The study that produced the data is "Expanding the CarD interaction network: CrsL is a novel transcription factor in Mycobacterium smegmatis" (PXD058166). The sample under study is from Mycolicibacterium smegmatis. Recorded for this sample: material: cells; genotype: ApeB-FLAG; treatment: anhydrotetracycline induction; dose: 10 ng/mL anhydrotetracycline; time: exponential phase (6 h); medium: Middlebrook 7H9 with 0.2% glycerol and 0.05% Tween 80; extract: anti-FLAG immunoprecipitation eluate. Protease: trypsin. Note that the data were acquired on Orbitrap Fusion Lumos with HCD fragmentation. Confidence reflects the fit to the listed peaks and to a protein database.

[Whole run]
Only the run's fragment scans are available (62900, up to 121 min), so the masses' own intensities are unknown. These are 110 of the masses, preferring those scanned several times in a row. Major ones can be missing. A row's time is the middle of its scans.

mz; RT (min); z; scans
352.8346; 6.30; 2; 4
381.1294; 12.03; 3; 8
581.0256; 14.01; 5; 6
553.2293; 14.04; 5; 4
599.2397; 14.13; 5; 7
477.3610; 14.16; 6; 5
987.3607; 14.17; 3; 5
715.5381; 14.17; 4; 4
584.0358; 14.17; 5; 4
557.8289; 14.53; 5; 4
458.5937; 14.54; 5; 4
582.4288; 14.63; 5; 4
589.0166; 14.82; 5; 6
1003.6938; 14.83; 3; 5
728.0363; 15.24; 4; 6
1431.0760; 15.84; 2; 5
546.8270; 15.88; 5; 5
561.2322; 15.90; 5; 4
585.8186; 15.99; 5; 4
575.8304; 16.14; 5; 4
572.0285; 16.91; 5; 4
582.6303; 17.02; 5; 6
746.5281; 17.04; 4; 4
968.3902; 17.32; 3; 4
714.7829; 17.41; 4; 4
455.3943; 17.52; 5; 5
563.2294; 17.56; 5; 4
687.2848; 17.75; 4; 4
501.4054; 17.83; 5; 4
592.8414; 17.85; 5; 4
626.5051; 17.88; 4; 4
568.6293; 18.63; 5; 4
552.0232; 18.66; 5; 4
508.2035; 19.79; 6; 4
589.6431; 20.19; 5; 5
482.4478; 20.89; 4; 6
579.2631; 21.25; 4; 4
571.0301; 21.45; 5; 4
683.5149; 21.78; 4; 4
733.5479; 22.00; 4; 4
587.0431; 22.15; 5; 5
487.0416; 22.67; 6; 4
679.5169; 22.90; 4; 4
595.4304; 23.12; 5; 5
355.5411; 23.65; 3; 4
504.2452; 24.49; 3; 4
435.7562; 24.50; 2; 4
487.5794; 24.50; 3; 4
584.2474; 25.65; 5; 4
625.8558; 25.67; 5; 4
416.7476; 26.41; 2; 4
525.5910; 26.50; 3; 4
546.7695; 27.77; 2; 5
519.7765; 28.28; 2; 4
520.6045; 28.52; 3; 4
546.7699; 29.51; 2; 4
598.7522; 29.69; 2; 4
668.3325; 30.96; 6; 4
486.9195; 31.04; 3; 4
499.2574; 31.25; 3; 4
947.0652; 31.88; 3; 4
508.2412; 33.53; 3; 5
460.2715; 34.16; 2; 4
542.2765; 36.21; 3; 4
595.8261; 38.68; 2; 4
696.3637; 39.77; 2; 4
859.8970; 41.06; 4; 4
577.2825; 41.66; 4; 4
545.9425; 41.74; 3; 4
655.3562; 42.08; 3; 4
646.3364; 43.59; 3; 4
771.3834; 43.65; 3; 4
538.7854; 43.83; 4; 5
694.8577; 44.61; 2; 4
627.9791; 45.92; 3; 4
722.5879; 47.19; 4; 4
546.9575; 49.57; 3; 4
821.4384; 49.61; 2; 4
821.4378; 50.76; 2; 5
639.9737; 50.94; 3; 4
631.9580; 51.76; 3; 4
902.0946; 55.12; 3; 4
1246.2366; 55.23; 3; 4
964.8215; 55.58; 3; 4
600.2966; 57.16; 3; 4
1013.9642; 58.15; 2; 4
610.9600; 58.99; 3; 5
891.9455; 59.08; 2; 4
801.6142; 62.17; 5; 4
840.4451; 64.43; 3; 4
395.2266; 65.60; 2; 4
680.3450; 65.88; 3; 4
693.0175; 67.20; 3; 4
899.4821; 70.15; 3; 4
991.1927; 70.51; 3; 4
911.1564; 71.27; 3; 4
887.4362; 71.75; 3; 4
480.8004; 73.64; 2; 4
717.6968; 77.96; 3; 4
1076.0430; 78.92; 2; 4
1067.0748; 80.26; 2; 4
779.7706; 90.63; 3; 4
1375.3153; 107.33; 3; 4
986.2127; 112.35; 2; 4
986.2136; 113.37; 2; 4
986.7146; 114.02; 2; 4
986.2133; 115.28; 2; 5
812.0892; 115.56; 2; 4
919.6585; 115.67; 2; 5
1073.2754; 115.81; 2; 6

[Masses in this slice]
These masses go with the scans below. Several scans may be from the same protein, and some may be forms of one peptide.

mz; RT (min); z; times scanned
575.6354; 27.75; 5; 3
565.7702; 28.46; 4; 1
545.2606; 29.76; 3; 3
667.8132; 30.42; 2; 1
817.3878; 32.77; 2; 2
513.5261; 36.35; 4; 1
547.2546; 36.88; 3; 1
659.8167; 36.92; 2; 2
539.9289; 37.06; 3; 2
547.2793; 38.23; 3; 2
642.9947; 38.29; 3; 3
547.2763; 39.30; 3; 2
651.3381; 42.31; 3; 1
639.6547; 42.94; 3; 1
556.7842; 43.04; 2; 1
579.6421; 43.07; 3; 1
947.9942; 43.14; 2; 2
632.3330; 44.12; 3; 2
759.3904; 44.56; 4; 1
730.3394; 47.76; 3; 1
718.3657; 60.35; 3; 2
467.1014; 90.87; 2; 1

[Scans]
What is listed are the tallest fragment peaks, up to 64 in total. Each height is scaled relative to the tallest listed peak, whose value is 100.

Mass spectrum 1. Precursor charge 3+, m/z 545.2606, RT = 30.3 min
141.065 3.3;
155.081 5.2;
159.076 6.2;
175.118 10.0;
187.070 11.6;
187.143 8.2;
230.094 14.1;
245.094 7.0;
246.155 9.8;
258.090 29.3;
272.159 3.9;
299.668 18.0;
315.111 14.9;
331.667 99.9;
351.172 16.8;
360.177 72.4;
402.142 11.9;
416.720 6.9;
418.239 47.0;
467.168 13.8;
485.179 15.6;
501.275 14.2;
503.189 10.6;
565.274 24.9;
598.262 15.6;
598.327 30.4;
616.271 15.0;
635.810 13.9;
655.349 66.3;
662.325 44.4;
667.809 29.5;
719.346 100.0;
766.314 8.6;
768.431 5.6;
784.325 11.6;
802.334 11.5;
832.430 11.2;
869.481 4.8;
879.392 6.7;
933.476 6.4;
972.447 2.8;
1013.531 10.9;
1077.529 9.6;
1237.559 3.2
Candidates, best first:
* ADLPC[Carbamidomethyl]GSTIGPM[Oxidation]TAAR 99%
Ion assignments:
  155.081 int. GP
  159.076 a2
  175.118 y1
  187.070 b2
  230.094 int. PC[Carbamidomethyl]-CO
  245.094 int. PM[Oxidation]
  246.155 y2
  258.090 int. PC[Carbamidomethyl]
  272.159 a3
  299.668 y6-CH4SO(2+)
  315.111 int. PC[Carbamidomethyl]G
  331.667 y6(2+)
  351.172 y7-H2O(2+)
  360.177 y7(2+)
  402.142 int. PC[Carbamidomethyl]GS
  416.720 y8(2+)
  418.239 y4
  501.275 y5-CH4SO
  503.189 int. PC[Carbamidomethyl]GST
  565.274 y5
  598.327 y6-CH4SO
  616.271 int. PC[Carbamidomethyl]GSTI
  635.810 y13-CH4SO(2+)
  655.349 y7-CH4SO
  662.325 y6
  667.809 y13(2+)
  719.346 y7
  768.431 y8-CH4SO
  784.325 b8-H2O
  802.334 b8
  832.430 y8
  869.481 y9-CH4SO
  933.476 y9
  972.447 b10
  1013.531 y11-CH4SO
  1077.529 y11
  1237.559 y12

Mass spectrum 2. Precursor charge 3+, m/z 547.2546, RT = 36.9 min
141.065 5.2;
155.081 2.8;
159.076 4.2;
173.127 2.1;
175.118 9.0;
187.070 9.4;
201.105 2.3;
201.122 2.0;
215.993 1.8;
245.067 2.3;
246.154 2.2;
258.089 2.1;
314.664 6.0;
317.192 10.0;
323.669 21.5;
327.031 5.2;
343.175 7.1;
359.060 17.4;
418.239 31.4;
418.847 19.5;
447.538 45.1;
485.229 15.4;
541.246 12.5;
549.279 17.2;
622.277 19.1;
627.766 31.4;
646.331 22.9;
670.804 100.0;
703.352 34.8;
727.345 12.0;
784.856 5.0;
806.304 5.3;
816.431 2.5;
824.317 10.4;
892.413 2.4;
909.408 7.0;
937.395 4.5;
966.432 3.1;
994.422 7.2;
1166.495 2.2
Candidates, best first: none found

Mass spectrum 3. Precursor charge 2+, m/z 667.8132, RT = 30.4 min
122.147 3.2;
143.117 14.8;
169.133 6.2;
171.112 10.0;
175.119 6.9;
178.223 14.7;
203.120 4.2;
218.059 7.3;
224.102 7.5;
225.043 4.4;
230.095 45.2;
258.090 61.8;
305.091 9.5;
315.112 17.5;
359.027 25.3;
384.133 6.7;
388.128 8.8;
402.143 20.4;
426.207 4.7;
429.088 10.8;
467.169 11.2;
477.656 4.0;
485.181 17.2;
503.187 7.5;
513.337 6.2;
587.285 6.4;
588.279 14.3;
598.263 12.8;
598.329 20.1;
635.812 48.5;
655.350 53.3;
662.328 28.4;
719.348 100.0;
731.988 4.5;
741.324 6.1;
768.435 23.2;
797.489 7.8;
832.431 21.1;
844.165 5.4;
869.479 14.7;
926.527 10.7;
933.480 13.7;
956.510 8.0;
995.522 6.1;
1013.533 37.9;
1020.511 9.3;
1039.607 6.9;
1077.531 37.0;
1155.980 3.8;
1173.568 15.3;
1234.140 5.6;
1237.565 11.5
Relative to scan 1, the neutral mass is about 299.15 Da lighter. The peaks in common include scan 1's y1, y6, y7, y8, y9, y11 and y12. Shifted by that mass: scan 1's b8 to 503.187 (b5 here).
Candidates, best first:
* PC[Carbamidomethyl]GSTIGPM[Oxidation]TAAR 95%
Ion assignments:
  143.117 int. IG-CO
  171.112 int. IG
  175.119 y1
  218.059 int. C[Carbamidomethyl]G
  230.095 a2
  258.090 b2
  305.091 int. C[Carbamidomethyl]GS
  315.112 b3
  384.133 b4-H2O
  402.143 b4
  485.181 b5-H2O
  503.187 b5
  598.263 b6-H2O
  598.329 y6-CH4SO
  635.812 precursor-CH4SO(2+)
  655.350 y7-CH4SO
  662.328 y6
  719.348 y7
  768.435 y8-CH4SO
  832.431 y8
  869.479 y9-CH4SO
  933.480 y9
  956.510 y10-CH4SO
  1013.533 y11-CH4SO
  1020.511 y10
  1077.531 y11
  1173.568 y12-CH4SO
  1237.565 y12

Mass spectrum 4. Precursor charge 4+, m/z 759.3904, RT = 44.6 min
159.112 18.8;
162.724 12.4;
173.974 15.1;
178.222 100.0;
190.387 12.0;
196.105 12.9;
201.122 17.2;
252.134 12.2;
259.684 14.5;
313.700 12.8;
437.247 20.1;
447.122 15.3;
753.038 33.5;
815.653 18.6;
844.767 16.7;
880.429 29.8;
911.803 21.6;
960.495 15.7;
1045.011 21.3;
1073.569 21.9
Candidates, best first: unassigned

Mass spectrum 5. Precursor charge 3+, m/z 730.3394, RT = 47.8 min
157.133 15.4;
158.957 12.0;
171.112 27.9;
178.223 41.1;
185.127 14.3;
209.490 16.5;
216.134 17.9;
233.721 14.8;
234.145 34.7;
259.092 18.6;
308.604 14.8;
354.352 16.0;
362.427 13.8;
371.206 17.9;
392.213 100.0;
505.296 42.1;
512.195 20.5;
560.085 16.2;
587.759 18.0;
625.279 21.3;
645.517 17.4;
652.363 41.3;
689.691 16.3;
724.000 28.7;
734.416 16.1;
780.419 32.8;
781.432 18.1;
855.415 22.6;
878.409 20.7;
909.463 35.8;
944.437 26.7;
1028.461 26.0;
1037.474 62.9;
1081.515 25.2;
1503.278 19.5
Candidates, best first: unidentified

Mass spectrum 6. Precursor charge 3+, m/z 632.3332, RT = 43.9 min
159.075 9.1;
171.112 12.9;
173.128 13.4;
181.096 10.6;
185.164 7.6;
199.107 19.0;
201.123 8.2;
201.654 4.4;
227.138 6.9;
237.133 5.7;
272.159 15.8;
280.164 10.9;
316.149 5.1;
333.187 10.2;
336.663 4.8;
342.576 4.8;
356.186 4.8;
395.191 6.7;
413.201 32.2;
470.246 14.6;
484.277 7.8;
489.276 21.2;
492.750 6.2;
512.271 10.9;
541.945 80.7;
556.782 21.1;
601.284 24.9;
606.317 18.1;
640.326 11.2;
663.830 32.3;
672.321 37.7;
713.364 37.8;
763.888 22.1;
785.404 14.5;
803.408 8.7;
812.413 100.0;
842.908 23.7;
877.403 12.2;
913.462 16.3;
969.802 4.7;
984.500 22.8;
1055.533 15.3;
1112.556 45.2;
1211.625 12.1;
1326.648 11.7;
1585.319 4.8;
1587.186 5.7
Candidates, best first:
* TGIPTVDVGAAQLAMHSAR 99%
Ion assignments:
  159.075 b2
  171.112 int. GI
  173.128 int. TV-CO
  181.096 int. PT-H2O
  199.107 int. PT
  201.123 int. TV
  272.159 b3
  316.149 int. TVD
  333.187 y3
  336.663 y6(2+)
  413.201 int. PTVD
  470.246 y4
  492.750 y9(2+)
  512.271 int. PTVDV
  541.945 y16(3+)
  556.782 y11(2+)
  601.284 y5
  606.317 y12(2+)
  663.830 y13(2+)
  672.321 y6
  713.364 y14(2+)
  763.888 y15(2+)
  785.404 y7
  803.408 y16-H2O(2+)
  812.413 y16(2+)
  913.462 y8
  984.500 y9
  1055.533 y10
  1112.556 y11
  1211.625 y12
  1326.648 y13

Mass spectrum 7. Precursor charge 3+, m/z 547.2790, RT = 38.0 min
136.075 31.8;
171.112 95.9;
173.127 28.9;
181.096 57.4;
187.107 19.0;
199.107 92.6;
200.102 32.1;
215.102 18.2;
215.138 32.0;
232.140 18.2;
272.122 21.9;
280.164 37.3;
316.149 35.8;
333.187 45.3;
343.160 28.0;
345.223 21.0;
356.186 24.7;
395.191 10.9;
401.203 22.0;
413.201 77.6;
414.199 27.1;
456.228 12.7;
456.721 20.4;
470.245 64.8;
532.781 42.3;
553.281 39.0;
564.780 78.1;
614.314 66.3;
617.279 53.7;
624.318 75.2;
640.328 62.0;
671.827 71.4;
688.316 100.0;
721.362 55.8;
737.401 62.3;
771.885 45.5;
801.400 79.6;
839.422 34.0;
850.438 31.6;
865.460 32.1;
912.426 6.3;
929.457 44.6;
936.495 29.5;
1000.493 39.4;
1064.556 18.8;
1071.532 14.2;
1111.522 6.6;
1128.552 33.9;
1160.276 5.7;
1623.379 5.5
Candidates, best first:
* PTVDVGAAQLAM[Oxidation]HSAR 99%
Ion assignments:
  171.112 a2
  181.096 b2-H2O
  187.107 int. VD-CO
  199.107 b2
  200.102 int. AQ
  215.102 int. VD
  272.122 int. DVG
  280.164 b3-H2O
  316.149 int. TVD
  333.187 y3
  343.160 int. DVGA
  395.191 b4-H2O
  401.203 y7(2+)
  413.201 b4
  456.228 y8-H2O(2+)
  456.721 y8-NH3(2+)
  470.245 y4
  532.781 y11-CH4SO(2+)
  553.281 y5-CH4SO
  564.780 y11(2+)
  614.314 y12(2+)
  617.279 y5
  624.318 y6-CH4SO
  640.328 b7
  671.827 y13(2+)
  688.316 y6
  721.362 y14(2+)
  737.401 y7-CH4SO
  771.885 y15(2+)
  801.400 y7
  839.422 b9
  865.460 y8-CH4SO
  912.426 y8-NH3
  929.457 y8
  936.495 y9-CH4SO
  1000.493 y9
  1064.556 y11-CH4SO
  1071.532 y10
  1111.522 y11-NH3
  1128.552 y11

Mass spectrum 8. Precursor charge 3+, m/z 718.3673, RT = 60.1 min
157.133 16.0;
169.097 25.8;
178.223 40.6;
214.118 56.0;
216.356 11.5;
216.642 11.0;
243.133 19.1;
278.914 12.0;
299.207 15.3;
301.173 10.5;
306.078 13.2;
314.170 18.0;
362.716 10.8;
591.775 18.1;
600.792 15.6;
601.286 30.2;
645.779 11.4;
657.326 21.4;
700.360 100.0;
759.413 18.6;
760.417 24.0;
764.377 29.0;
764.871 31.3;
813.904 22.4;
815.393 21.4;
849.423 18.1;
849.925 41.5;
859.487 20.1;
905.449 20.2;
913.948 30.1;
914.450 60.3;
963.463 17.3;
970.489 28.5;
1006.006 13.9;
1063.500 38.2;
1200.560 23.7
Candidates, best first:
* AAALEAVVDLHTFDPADLER 99%
Ion assignments:
  169.097 int. PA
  214.118 b3
  243.133 int. LE
  314.170 int. ALE
  591.775 y10-H2O(2+)
  657.326 y11(2+)
  700.360 y6
  764.377 y13(2+)
  813.904 y14(2+)
  815.393 y7
  849.423 y15(2+)
  913.948 y16(2+)
  914.450 y16(2+) 13C
  970.489 y17(2+)
  1006.006 y18(2+)
  1063.500 y9
  1200.560 y10

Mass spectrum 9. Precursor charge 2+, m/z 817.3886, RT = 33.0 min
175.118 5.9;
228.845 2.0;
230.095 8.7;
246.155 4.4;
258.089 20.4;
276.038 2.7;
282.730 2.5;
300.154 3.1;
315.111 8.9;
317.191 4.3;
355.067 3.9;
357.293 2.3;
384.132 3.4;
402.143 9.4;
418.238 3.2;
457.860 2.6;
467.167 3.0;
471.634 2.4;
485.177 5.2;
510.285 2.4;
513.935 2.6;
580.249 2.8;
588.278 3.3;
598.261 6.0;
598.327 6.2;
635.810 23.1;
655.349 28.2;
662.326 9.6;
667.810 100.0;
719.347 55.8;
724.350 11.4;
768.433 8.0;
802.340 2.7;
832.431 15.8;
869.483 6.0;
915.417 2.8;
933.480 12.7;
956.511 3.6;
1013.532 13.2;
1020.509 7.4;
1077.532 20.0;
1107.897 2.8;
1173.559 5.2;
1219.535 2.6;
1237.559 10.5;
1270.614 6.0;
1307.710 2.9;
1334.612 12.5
The same neutral mass as scan 1, in a different charge state, but 3 min later. Shared peaks include scan 1's y4, y6, y7, y8, y9, y11, y12 and y13(2+).
Candidates, best first:
* ADLPC[Carbamidomethyl]GSTIGPM[Oxidation]TAAR 99%
Ion assignments:
  175.118 y1
  230.095 int. PC[Carbamidomethyl]-CO
  246.155 y2
  258.089 int. PC[Carbamidomethyl]
  300.154 b3
  315.111 int. PC[Carbamidomethyl]G
  317.191 y3
  402.143 int. PC[Carbamidomethyl]GS
  418.238 y4
  598.327 y6-CH4SO
  635.810 y13-CH4SO(2+)
  655.349 y7-CH4SO
  662.326 y6
  667.810 y13(2+)
  719.347 y7
  724.350 y14(2+)
  768.433 y8-CH4SO
  802.340 b8
  832.431 y8
  869.483 y9-CH4SO
  915.417 b9
  933.480 y9
  956.511 y10-CH4SO
  1013.532 y11-CH4SO
  1020.509 y10
  1077.532 y11
  1173.559 y12-CH4SO
  1237.559 y12
  1270.614 y13-CH4SO
  1334.612 y13

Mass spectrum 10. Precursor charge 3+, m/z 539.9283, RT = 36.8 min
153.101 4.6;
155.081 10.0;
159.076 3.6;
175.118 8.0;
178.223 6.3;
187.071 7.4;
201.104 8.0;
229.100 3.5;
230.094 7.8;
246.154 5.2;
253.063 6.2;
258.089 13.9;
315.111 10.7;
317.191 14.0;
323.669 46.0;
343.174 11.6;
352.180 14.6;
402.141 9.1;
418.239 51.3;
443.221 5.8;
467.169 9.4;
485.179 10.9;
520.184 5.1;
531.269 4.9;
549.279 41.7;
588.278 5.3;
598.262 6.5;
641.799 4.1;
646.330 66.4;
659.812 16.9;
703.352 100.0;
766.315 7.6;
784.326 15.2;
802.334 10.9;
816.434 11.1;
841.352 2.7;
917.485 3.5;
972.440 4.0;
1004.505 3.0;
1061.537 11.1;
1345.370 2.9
Against scan 1, the neutral mass is about 16.00 Da lighter. The peaks in common include scan 1's b2, b8, b10, y1, y2 and y4. Moved by the same mass, divided by the ion's charge: scan 1's y5 to 549.279, y6 to 646.330, y6(2+) to 323.669, y7 to 703.352, y7(2+) to 352.180.
Candidates, best first:
* ADLPC[Carbamidomethyl]GSTIGPMTAAR 99%
Ion assignments:
  155.081 int. GP
  159.076 a2
  175.118 y1
  187.071 b2
  201.104 int. PM-CO
  229.100 int. PM
  230.094 int. PC[Carbamidomethyl]-CO
  246.154 y2
  258.089 int. PC[Carbamidomethyl]
  315.111 int. PC[Carbamidomethyl]G
  317.191 y3
  323.669 y6(2+)
  343.174 y7-H2O(2+)
  352.180 y7(2+)
  402.141 int. PC[Carbamidomethyl]GS
  418.239 y4
  531.269 y11(2+)
  549.279 y5
  646.330 y6
  659.812 y13(2+)
  703.352 y7
  784.326 b8-H2O
  802.334 b8
  816.434 y8
  917.485 y9
  972.440 b10
  1004.505 y10
  1061.537 y11

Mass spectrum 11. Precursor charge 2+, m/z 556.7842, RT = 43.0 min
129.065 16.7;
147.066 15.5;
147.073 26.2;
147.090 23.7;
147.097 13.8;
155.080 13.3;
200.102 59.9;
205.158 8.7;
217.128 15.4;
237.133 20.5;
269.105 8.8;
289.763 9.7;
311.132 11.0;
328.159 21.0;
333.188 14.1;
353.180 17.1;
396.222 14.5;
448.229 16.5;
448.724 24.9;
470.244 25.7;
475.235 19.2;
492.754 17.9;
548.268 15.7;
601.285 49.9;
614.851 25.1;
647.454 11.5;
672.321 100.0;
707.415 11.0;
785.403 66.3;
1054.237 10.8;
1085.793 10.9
Compared with scan 6, this peptide measures about 782.42 Da lighter. The peaks in common include scan 6's y3, y4, y5, y6, y7 and y9(2+).
Candidates, best first:
* GAAQLAMHSAR 99%
Ion assignments:
  129.065 b2
  200.102 b3
  269.105 int. MH
  311.132 b4-NH3
  328.159 b4
  333.188 y3
  448.229 y8-H2O(2+)
  448.724 y8-NH3(2+)
  470.244 y4
  492.754 y9(2+)
  548.268 precursor-NH3(2+)
  601.285 y5
  672.321 y6
  785.403 y7

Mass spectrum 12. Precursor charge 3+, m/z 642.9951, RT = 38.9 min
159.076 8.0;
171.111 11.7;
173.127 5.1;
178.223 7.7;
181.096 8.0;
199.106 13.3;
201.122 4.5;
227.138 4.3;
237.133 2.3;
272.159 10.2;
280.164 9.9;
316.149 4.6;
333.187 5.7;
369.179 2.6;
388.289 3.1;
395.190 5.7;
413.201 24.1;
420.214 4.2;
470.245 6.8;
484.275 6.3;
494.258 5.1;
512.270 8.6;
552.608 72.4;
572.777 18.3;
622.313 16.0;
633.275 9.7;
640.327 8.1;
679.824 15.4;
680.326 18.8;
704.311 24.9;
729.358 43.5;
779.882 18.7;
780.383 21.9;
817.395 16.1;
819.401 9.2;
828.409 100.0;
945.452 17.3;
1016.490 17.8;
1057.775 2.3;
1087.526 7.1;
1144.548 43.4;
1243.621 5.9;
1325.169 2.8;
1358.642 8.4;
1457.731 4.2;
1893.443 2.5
Compared with scan 6, this peptide measures about 31.99 Da heavier. The peaks in common include scan 6's b2, b3, y3 and y4. Shifted by that mass: that scan's y5 to 633.275, y6 to 704.311, y7 to 817.395, y8 to 945.452, y9 to 1016.490.
Candidates, best first:
* TGIPTVDVGAAQLAM[Dioxidation]HSAR 90%
Ion assignments:
  159.076 b2
  171.111 int. GI
  173.127 int. TV-CO
  181.096 int. PT-H2O
  199.106 int. PT
  201.122 int. TV
  272.159 b3
  316.149 int. TVD
  333.187 y3
  413.201 int. PTVD
  470.245 y4
  512.270 int. PTVDV
  552.608 y16(3+)
  572.777 y11(2+)
  622.313 y12(2+)
  633.275 y5
  679.824 y13(2+)
  680.326 y13(2+) 13C
  704.311 y6
  729.358 y14(2+)
  779.882 y15(2+)
  780.383 y15(2+) 13C
  817.395 y7
  819.401 y16-H2O(2+)
  828.409 y16(2+)
  945.452 y8
  1016.490 y9
  1087.526 y10
  1144.548 y11
  1243.621 y12
  1358.642 y13
  1457.731 b15

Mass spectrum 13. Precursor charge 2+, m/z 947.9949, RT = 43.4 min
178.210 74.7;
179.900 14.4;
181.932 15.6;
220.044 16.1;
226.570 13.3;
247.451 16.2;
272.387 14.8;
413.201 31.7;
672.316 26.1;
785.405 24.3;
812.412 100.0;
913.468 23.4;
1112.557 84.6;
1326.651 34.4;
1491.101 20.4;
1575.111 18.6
Same neutral mass as scan 6, at another charge and at about the same time. The peaks in common include scan 6's y6, y7, y8, y11, y13 and y16(2+).
Candidates, best first:
* TGIPTVDVGAAQLAMHSAR 90%
Ion assignments:
  413.201 int. PTVD
  672.316 y6
  785.405 y7
  812.412 y16(2+)
  913.468 y8
  1112.557 y11
  1326.651 y13

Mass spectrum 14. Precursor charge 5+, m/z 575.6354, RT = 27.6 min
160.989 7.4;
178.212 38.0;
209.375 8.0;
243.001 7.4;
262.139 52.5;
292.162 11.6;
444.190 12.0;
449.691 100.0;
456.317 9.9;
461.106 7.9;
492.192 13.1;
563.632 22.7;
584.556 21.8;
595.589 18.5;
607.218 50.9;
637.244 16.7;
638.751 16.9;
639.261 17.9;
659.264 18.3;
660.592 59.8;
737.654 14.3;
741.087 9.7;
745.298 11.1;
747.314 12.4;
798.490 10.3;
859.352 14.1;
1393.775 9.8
Candidates, best first: unknown

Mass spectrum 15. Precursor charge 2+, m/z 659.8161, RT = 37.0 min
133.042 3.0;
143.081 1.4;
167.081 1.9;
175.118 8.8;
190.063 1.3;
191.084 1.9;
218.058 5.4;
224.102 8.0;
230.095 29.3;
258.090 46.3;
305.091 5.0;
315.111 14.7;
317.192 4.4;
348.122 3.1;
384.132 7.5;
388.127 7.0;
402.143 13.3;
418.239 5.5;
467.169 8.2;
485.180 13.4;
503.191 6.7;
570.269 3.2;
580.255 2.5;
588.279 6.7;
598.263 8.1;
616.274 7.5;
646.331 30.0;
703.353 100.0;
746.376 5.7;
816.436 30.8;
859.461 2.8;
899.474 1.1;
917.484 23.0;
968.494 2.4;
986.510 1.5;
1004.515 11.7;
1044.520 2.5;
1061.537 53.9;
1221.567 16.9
Relative to scan 3, the neutral mass is about 15.99 Da lighter. Shared peaks include that scan's b2, b3, b4, b5 and y1. Shifted by that mass: scan 3's y6 to 646.331, y7 to 703.353, y8 to 816.436, y9 to 917.484, y10 to 1004.515.
Candidates, best first:
* PC[Carbamidomethyl]GSTIGPMTAAR 99%
Ion assignments:
  133.042 immonium C(cam)
  143.081 int. AA
  175.118 y1
  190.063 int. C[Carbamidomethyl]G-CO
  218.058 int. C[Carbamidomethyl]G
  230.095 a2
  258.090 b2
  305.091 int. C[Carbamidomethyl]GS
  315.111 b3
  317.192 y3
  384.132 b4-H2O
  402.143 b4
  418.239 y4
  485.180 b5-H2O
  503.191 b5
  588.279 a6
  598.263 b6-H2O
  616.274 b6
  646.331 y6
  703.353 y7
  816.436 y8
  899.474 y9-H2O
  917.484 y9
  986.510 y10-H2O
  1004.515 y10
  1061.537 y11
  1221.567 y12

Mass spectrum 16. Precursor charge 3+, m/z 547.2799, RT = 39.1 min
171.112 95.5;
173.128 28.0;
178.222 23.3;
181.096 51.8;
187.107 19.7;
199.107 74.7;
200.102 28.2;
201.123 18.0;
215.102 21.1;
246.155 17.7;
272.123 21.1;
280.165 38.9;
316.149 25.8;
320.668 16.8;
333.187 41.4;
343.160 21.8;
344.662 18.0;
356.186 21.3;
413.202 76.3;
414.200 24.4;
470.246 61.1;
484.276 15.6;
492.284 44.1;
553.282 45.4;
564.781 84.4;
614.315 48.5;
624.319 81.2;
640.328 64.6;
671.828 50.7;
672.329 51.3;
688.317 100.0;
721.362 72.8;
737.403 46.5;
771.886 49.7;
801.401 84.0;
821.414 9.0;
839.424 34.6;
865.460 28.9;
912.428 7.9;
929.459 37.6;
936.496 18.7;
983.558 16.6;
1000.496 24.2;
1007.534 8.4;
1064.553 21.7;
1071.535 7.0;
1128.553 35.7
The same precursor as scan 7. The peaks in common include scan 7's y9, y10, y11, y11(2+), y12(2+), y13(2+), y14(2+) and y15(2+).
Candidates, best first:
* PTVDVGAAQLAM[Oxidation]HSAR 99%
Ion assignments:
  171.112 a2
  173.128 int. TV-CO
  181.096 b2-H2O
  187.107 int. VD-CO
  199.107 b2
  200.102 int. AQ
  201.123 int. TV
  215.102 int. VD
  246.155 y2
  272.123 int. DVG
  280.165 b3-H2O
  316.149 int. TVD
  333.187 y3
  343.160 int. DVGA
  344.662 y6(2+)
  413.202 b4
  470.246 y4
  553.282 y5-CH4SO
  564.781 y11(2+)
  614.315 y12(2+)
  624.319 y6-CH4SO
  640.328 b7
  671.828 y13(2+)
  672.329 y13(2+) 13C
  688.317 y6
  721.362 y14(2+)
  737.403 y7-CH4SO
  771.886 y15(2+)
  801.401 y7
  821.414 b9-H2O
  839.424 b9
  865.460 y8-CH4SO
  912.428 y8-NH3
  929.459 y8
  936.496 y9-CH4SO
  1000.496 y9
  1007.534 y10-CH4SO
  1064.553 y11-CH4SO
  1071.535 y10
  1128.553 y11

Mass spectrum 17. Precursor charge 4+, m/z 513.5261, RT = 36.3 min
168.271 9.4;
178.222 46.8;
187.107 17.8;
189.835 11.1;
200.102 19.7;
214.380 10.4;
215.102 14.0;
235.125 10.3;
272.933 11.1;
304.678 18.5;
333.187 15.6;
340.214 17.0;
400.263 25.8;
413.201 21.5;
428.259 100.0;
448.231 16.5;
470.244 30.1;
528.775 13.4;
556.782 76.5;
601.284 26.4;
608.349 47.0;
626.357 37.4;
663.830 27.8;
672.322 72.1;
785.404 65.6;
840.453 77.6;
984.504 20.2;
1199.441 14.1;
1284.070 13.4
Against scan 6, this peptide measures about 156.10 Da heavier. Shared peaks include scan 6's y3, y4, y5, y6, y7, y9, y11(2+) and y13(2+). Moved by the same mass: that scan's b3 to 428.259 (b4 here).
Candidates, best first:
* RTGIPTVDVGAAQLAMHSAR 99%
Ion assignments:
  187.107 int. VD-CO
  200.102 int. AQ
  215.102 int. VD
  304.678 b6-H2O(2+)
  333.187 y3
  400.263 a4
  413.201 int. PTVD
  428.259 b4
  448.231 y8-H2O(2+)
  470.244 y4
  556.782 y11(2+)
  601.284 y5
  608.349 b6-H2O
  626.357 b6
  663.830 y13(2+)
  672.322 y6
  785.404 y7
  840.453 b8
  984.504 y9

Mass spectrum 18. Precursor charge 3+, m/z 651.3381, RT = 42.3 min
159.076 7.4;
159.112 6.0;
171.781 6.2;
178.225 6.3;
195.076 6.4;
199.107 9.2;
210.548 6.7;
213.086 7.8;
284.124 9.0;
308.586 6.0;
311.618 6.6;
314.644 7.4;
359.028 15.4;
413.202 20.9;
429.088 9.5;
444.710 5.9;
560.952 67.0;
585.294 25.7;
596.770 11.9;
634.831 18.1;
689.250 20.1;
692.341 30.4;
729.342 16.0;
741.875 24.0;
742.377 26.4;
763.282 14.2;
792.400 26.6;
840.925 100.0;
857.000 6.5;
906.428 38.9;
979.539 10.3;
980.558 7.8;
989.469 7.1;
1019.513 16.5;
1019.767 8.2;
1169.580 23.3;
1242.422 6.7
Candidates, best first:
* TGIPTVDVGAAQLAMH[Carbamidomethyl]SAR 30%
* TGIPTVDVGAAQLAM[Carbamidomethyl]HSAR 10%
* something else 60%
The fragments leave the site open.
Ion assignments for the leading candidate:
  159.076 b2
  199.107 int. PT
  413.202 y7-NH3(2+)
  560.952 y16(3+)
  585.294 y11(2+)
  634.831 y12(2+)
  692.341 y13(2+)
  729.342 y6
  741.875 y14(2+)
  742.377 y14(2+) 13C
  792.400 y15(2+)
  840.925 y16(2+)
  1169.580 y11

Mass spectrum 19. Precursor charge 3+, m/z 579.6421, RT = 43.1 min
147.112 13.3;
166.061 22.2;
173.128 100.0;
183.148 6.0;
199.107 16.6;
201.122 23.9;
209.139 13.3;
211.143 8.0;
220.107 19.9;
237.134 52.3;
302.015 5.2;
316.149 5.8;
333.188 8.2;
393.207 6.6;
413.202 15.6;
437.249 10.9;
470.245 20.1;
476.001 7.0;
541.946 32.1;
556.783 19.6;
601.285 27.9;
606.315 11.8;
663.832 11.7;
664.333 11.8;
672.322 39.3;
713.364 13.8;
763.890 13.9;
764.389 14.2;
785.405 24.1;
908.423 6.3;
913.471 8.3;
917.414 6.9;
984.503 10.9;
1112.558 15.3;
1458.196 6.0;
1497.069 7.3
Against scan 13, this peptide measures about 158.07 Da lighter. The peaks in common include scan 13's y6, y7, y8 and y11.
Candidates, best first:
* IPTVDVGAAQLAMHSAR 99%
Ion assignments:
  183.148 a2
  211.143 b2
  316.149 int. TVD
  333.188 y3
  393.207 y7(2+)
  413.202 int. PTVD
  470.245 y4
  541.946 y16(3+)
  556.783 y11(2+)
  601.285 y5
  606.315 y12(2+)
  663.832 y13(2+)
  664.333 y13(2+) 13C
  672.322 y6
  713.364 y14(2+)
  763.890 y15(2+)
  764.389 y15(2+) 13C
  785.405 y7
  913.471 y8
  984.503 y9
  1112.558 y11

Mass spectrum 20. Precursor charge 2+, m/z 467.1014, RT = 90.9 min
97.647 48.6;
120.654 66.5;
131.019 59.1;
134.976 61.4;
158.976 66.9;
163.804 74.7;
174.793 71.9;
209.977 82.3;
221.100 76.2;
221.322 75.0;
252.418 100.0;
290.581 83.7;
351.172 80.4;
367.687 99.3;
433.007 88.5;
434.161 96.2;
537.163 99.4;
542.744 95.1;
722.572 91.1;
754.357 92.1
Candidates, best first: no confident match

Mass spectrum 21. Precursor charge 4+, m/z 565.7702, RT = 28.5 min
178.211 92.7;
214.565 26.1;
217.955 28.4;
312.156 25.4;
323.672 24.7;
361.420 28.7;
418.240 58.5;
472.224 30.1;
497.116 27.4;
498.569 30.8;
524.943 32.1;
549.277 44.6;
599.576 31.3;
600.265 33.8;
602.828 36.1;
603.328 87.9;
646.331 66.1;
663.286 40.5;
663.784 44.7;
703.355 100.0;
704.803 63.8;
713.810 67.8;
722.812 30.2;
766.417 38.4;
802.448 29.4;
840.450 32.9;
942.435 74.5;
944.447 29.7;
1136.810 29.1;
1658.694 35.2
Candidates, best first:
* [Carbamidomethyl]-YEHRADLPC[Carbamidomethyl]GSTIGPMTAAR 20%
* YEH[Carbamidomethyl]RADLPC[Carbamidomethyl]GSTIGPMTAAR 10%
* something else 70%
The fragments leave the site open.
Ion assignments for the leading candidate:
  323.672 y6(2+)
  418.240 y4
  472.224 int. PMTAA
  549.277 y5
  600.265 b9(2+)
  646.331 y6
  663.286 b11-H2O(2+)
  663.784 b11-NH3(2+)
  703.355 y7
  713.810 b12-H2O(2+)
  722.812 b12(2+)
  942.435 b7

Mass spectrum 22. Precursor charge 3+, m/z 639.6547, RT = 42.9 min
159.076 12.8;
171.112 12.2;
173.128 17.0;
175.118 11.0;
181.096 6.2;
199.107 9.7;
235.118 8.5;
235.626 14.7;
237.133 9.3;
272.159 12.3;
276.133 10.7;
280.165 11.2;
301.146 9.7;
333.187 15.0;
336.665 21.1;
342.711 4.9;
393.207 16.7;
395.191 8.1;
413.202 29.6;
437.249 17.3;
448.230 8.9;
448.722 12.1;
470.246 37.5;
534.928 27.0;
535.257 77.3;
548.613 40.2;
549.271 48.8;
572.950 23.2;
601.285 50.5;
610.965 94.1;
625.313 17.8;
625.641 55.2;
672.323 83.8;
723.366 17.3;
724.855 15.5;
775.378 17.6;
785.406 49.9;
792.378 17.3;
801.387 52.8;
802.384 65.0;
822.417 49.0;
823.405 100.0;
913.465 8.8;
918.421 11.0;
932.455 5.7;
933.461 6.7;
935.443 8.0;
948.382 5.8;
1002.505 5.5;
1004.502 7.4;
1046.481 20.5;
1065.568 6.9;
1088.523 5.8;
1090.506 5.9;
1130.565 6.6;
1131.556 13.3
Against scan 6, the neutral mass is about 21.96 Da heavier. Shared peaks include scan 6's b3, y3, y4, y5, y6, y6(2+), y7 and y8. Shifted by that mass, divided by the ion's charge: that scan's y16(2+) to 823.405, y16(3+) to 549.271.
Candidates, best first:
* TGIPTVDVGAAQLAMHSAR + a sodium ion in place of a proton (+21.982 Da) (site open) 90%
Ion assignments:
  159.076 b2
  175.118 y1
  235.626 y4(2+)
  272.159 b3
  301.146 y5(2+)
  333.187 y3
  336.665 y6(2+)
  393.207 y7(2+)
  448.230 y8-H2O(2+)
  448.722 y8-NH3(2+)
  470.246 y4
  549.271 y16(3+)
  601.285 y5
  672.323 y6
  785.406 y7
  823.405 y16(2+)
  913.465 y8
  933.461 b10
  1004.502 b11

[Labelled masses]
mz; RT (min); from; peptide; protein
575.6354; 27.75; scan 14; no label; -
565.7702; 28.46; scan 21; [Carbamidomethyl]-YEHRADLPC[Carbamidomethyl]GSTIGPMTAAR (only a guess); apeB, if the peptide is right
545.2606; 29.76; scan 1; ADLPC[Carbamidomethyl]GSTIGPM[Oxidation]TAAR; apeB
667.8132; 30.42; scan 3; PC[Carbamidomethyl]GSTIGPM[Oxidation]TAAR; apeB
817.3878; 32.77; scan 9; ADLPC[Carbamidomethyl]GSTIGPM[Oxidation]TAAR; apeB
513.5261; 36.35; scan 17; RTGIPTVDVGAAQLAMHSAR; apeB
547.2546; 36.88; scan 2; no label; -
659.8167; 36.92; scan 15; PC[Carbamidomethyl]GSTIGPMTAAR; apeB
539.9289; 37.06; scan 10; ADLPC[Carbamidomethyl]GSTIGPMTAAR; apeB
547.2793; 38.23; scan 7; PTVDVGAAQLAM[Oxidation]HSAR; apeB
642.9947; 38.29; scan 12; TGIPTVDVGAAQLAM[Dioxidation]HSAR; apeB
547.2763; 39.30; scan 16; PTVDVGAAQLAM[Oxidation]HSAR; apeB
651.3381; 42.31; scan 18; TGIPTVDVGAAQLAMH[Carbamidomethyl]SAR (only a guess); apeB, if the peptide is right
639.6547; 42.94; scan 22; TGIPTVDVGAAQLAMHSAR plus a sodium ion in place of a proton (+21.982 Da), site not determined; apeB
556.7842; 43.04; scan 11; GAAQLAMHSAR; apeB
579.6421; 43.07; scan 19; IPTVDVGAAQLAMHSAR; apeB
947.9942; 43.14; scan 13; TGIPTVDVGAAQLAMHSAR; apeB
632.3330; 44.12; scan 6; TGIPTVDVGAAQLAMHSAR; apeB
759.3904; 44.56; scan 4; no label; -
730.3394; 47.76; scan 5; no label; -
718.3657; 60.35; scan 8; AAALEAVVDLHTFDPADLER; Methyltransferase, UbiE/COQ5 family protein (A0QRA8)
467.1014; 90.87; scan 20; no label; -

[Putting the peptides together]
- Scans 1, 3, 6, 7, 9, 10, 11, 12, 13, 15, 16, 17, 19 and 22: 7 peptides of Probable M18 family aminopeptidase 2 (apeB, I7FLC6). These scans cover residues 365-399 of its 421 residues. Scans 18 and 21 may belong here too.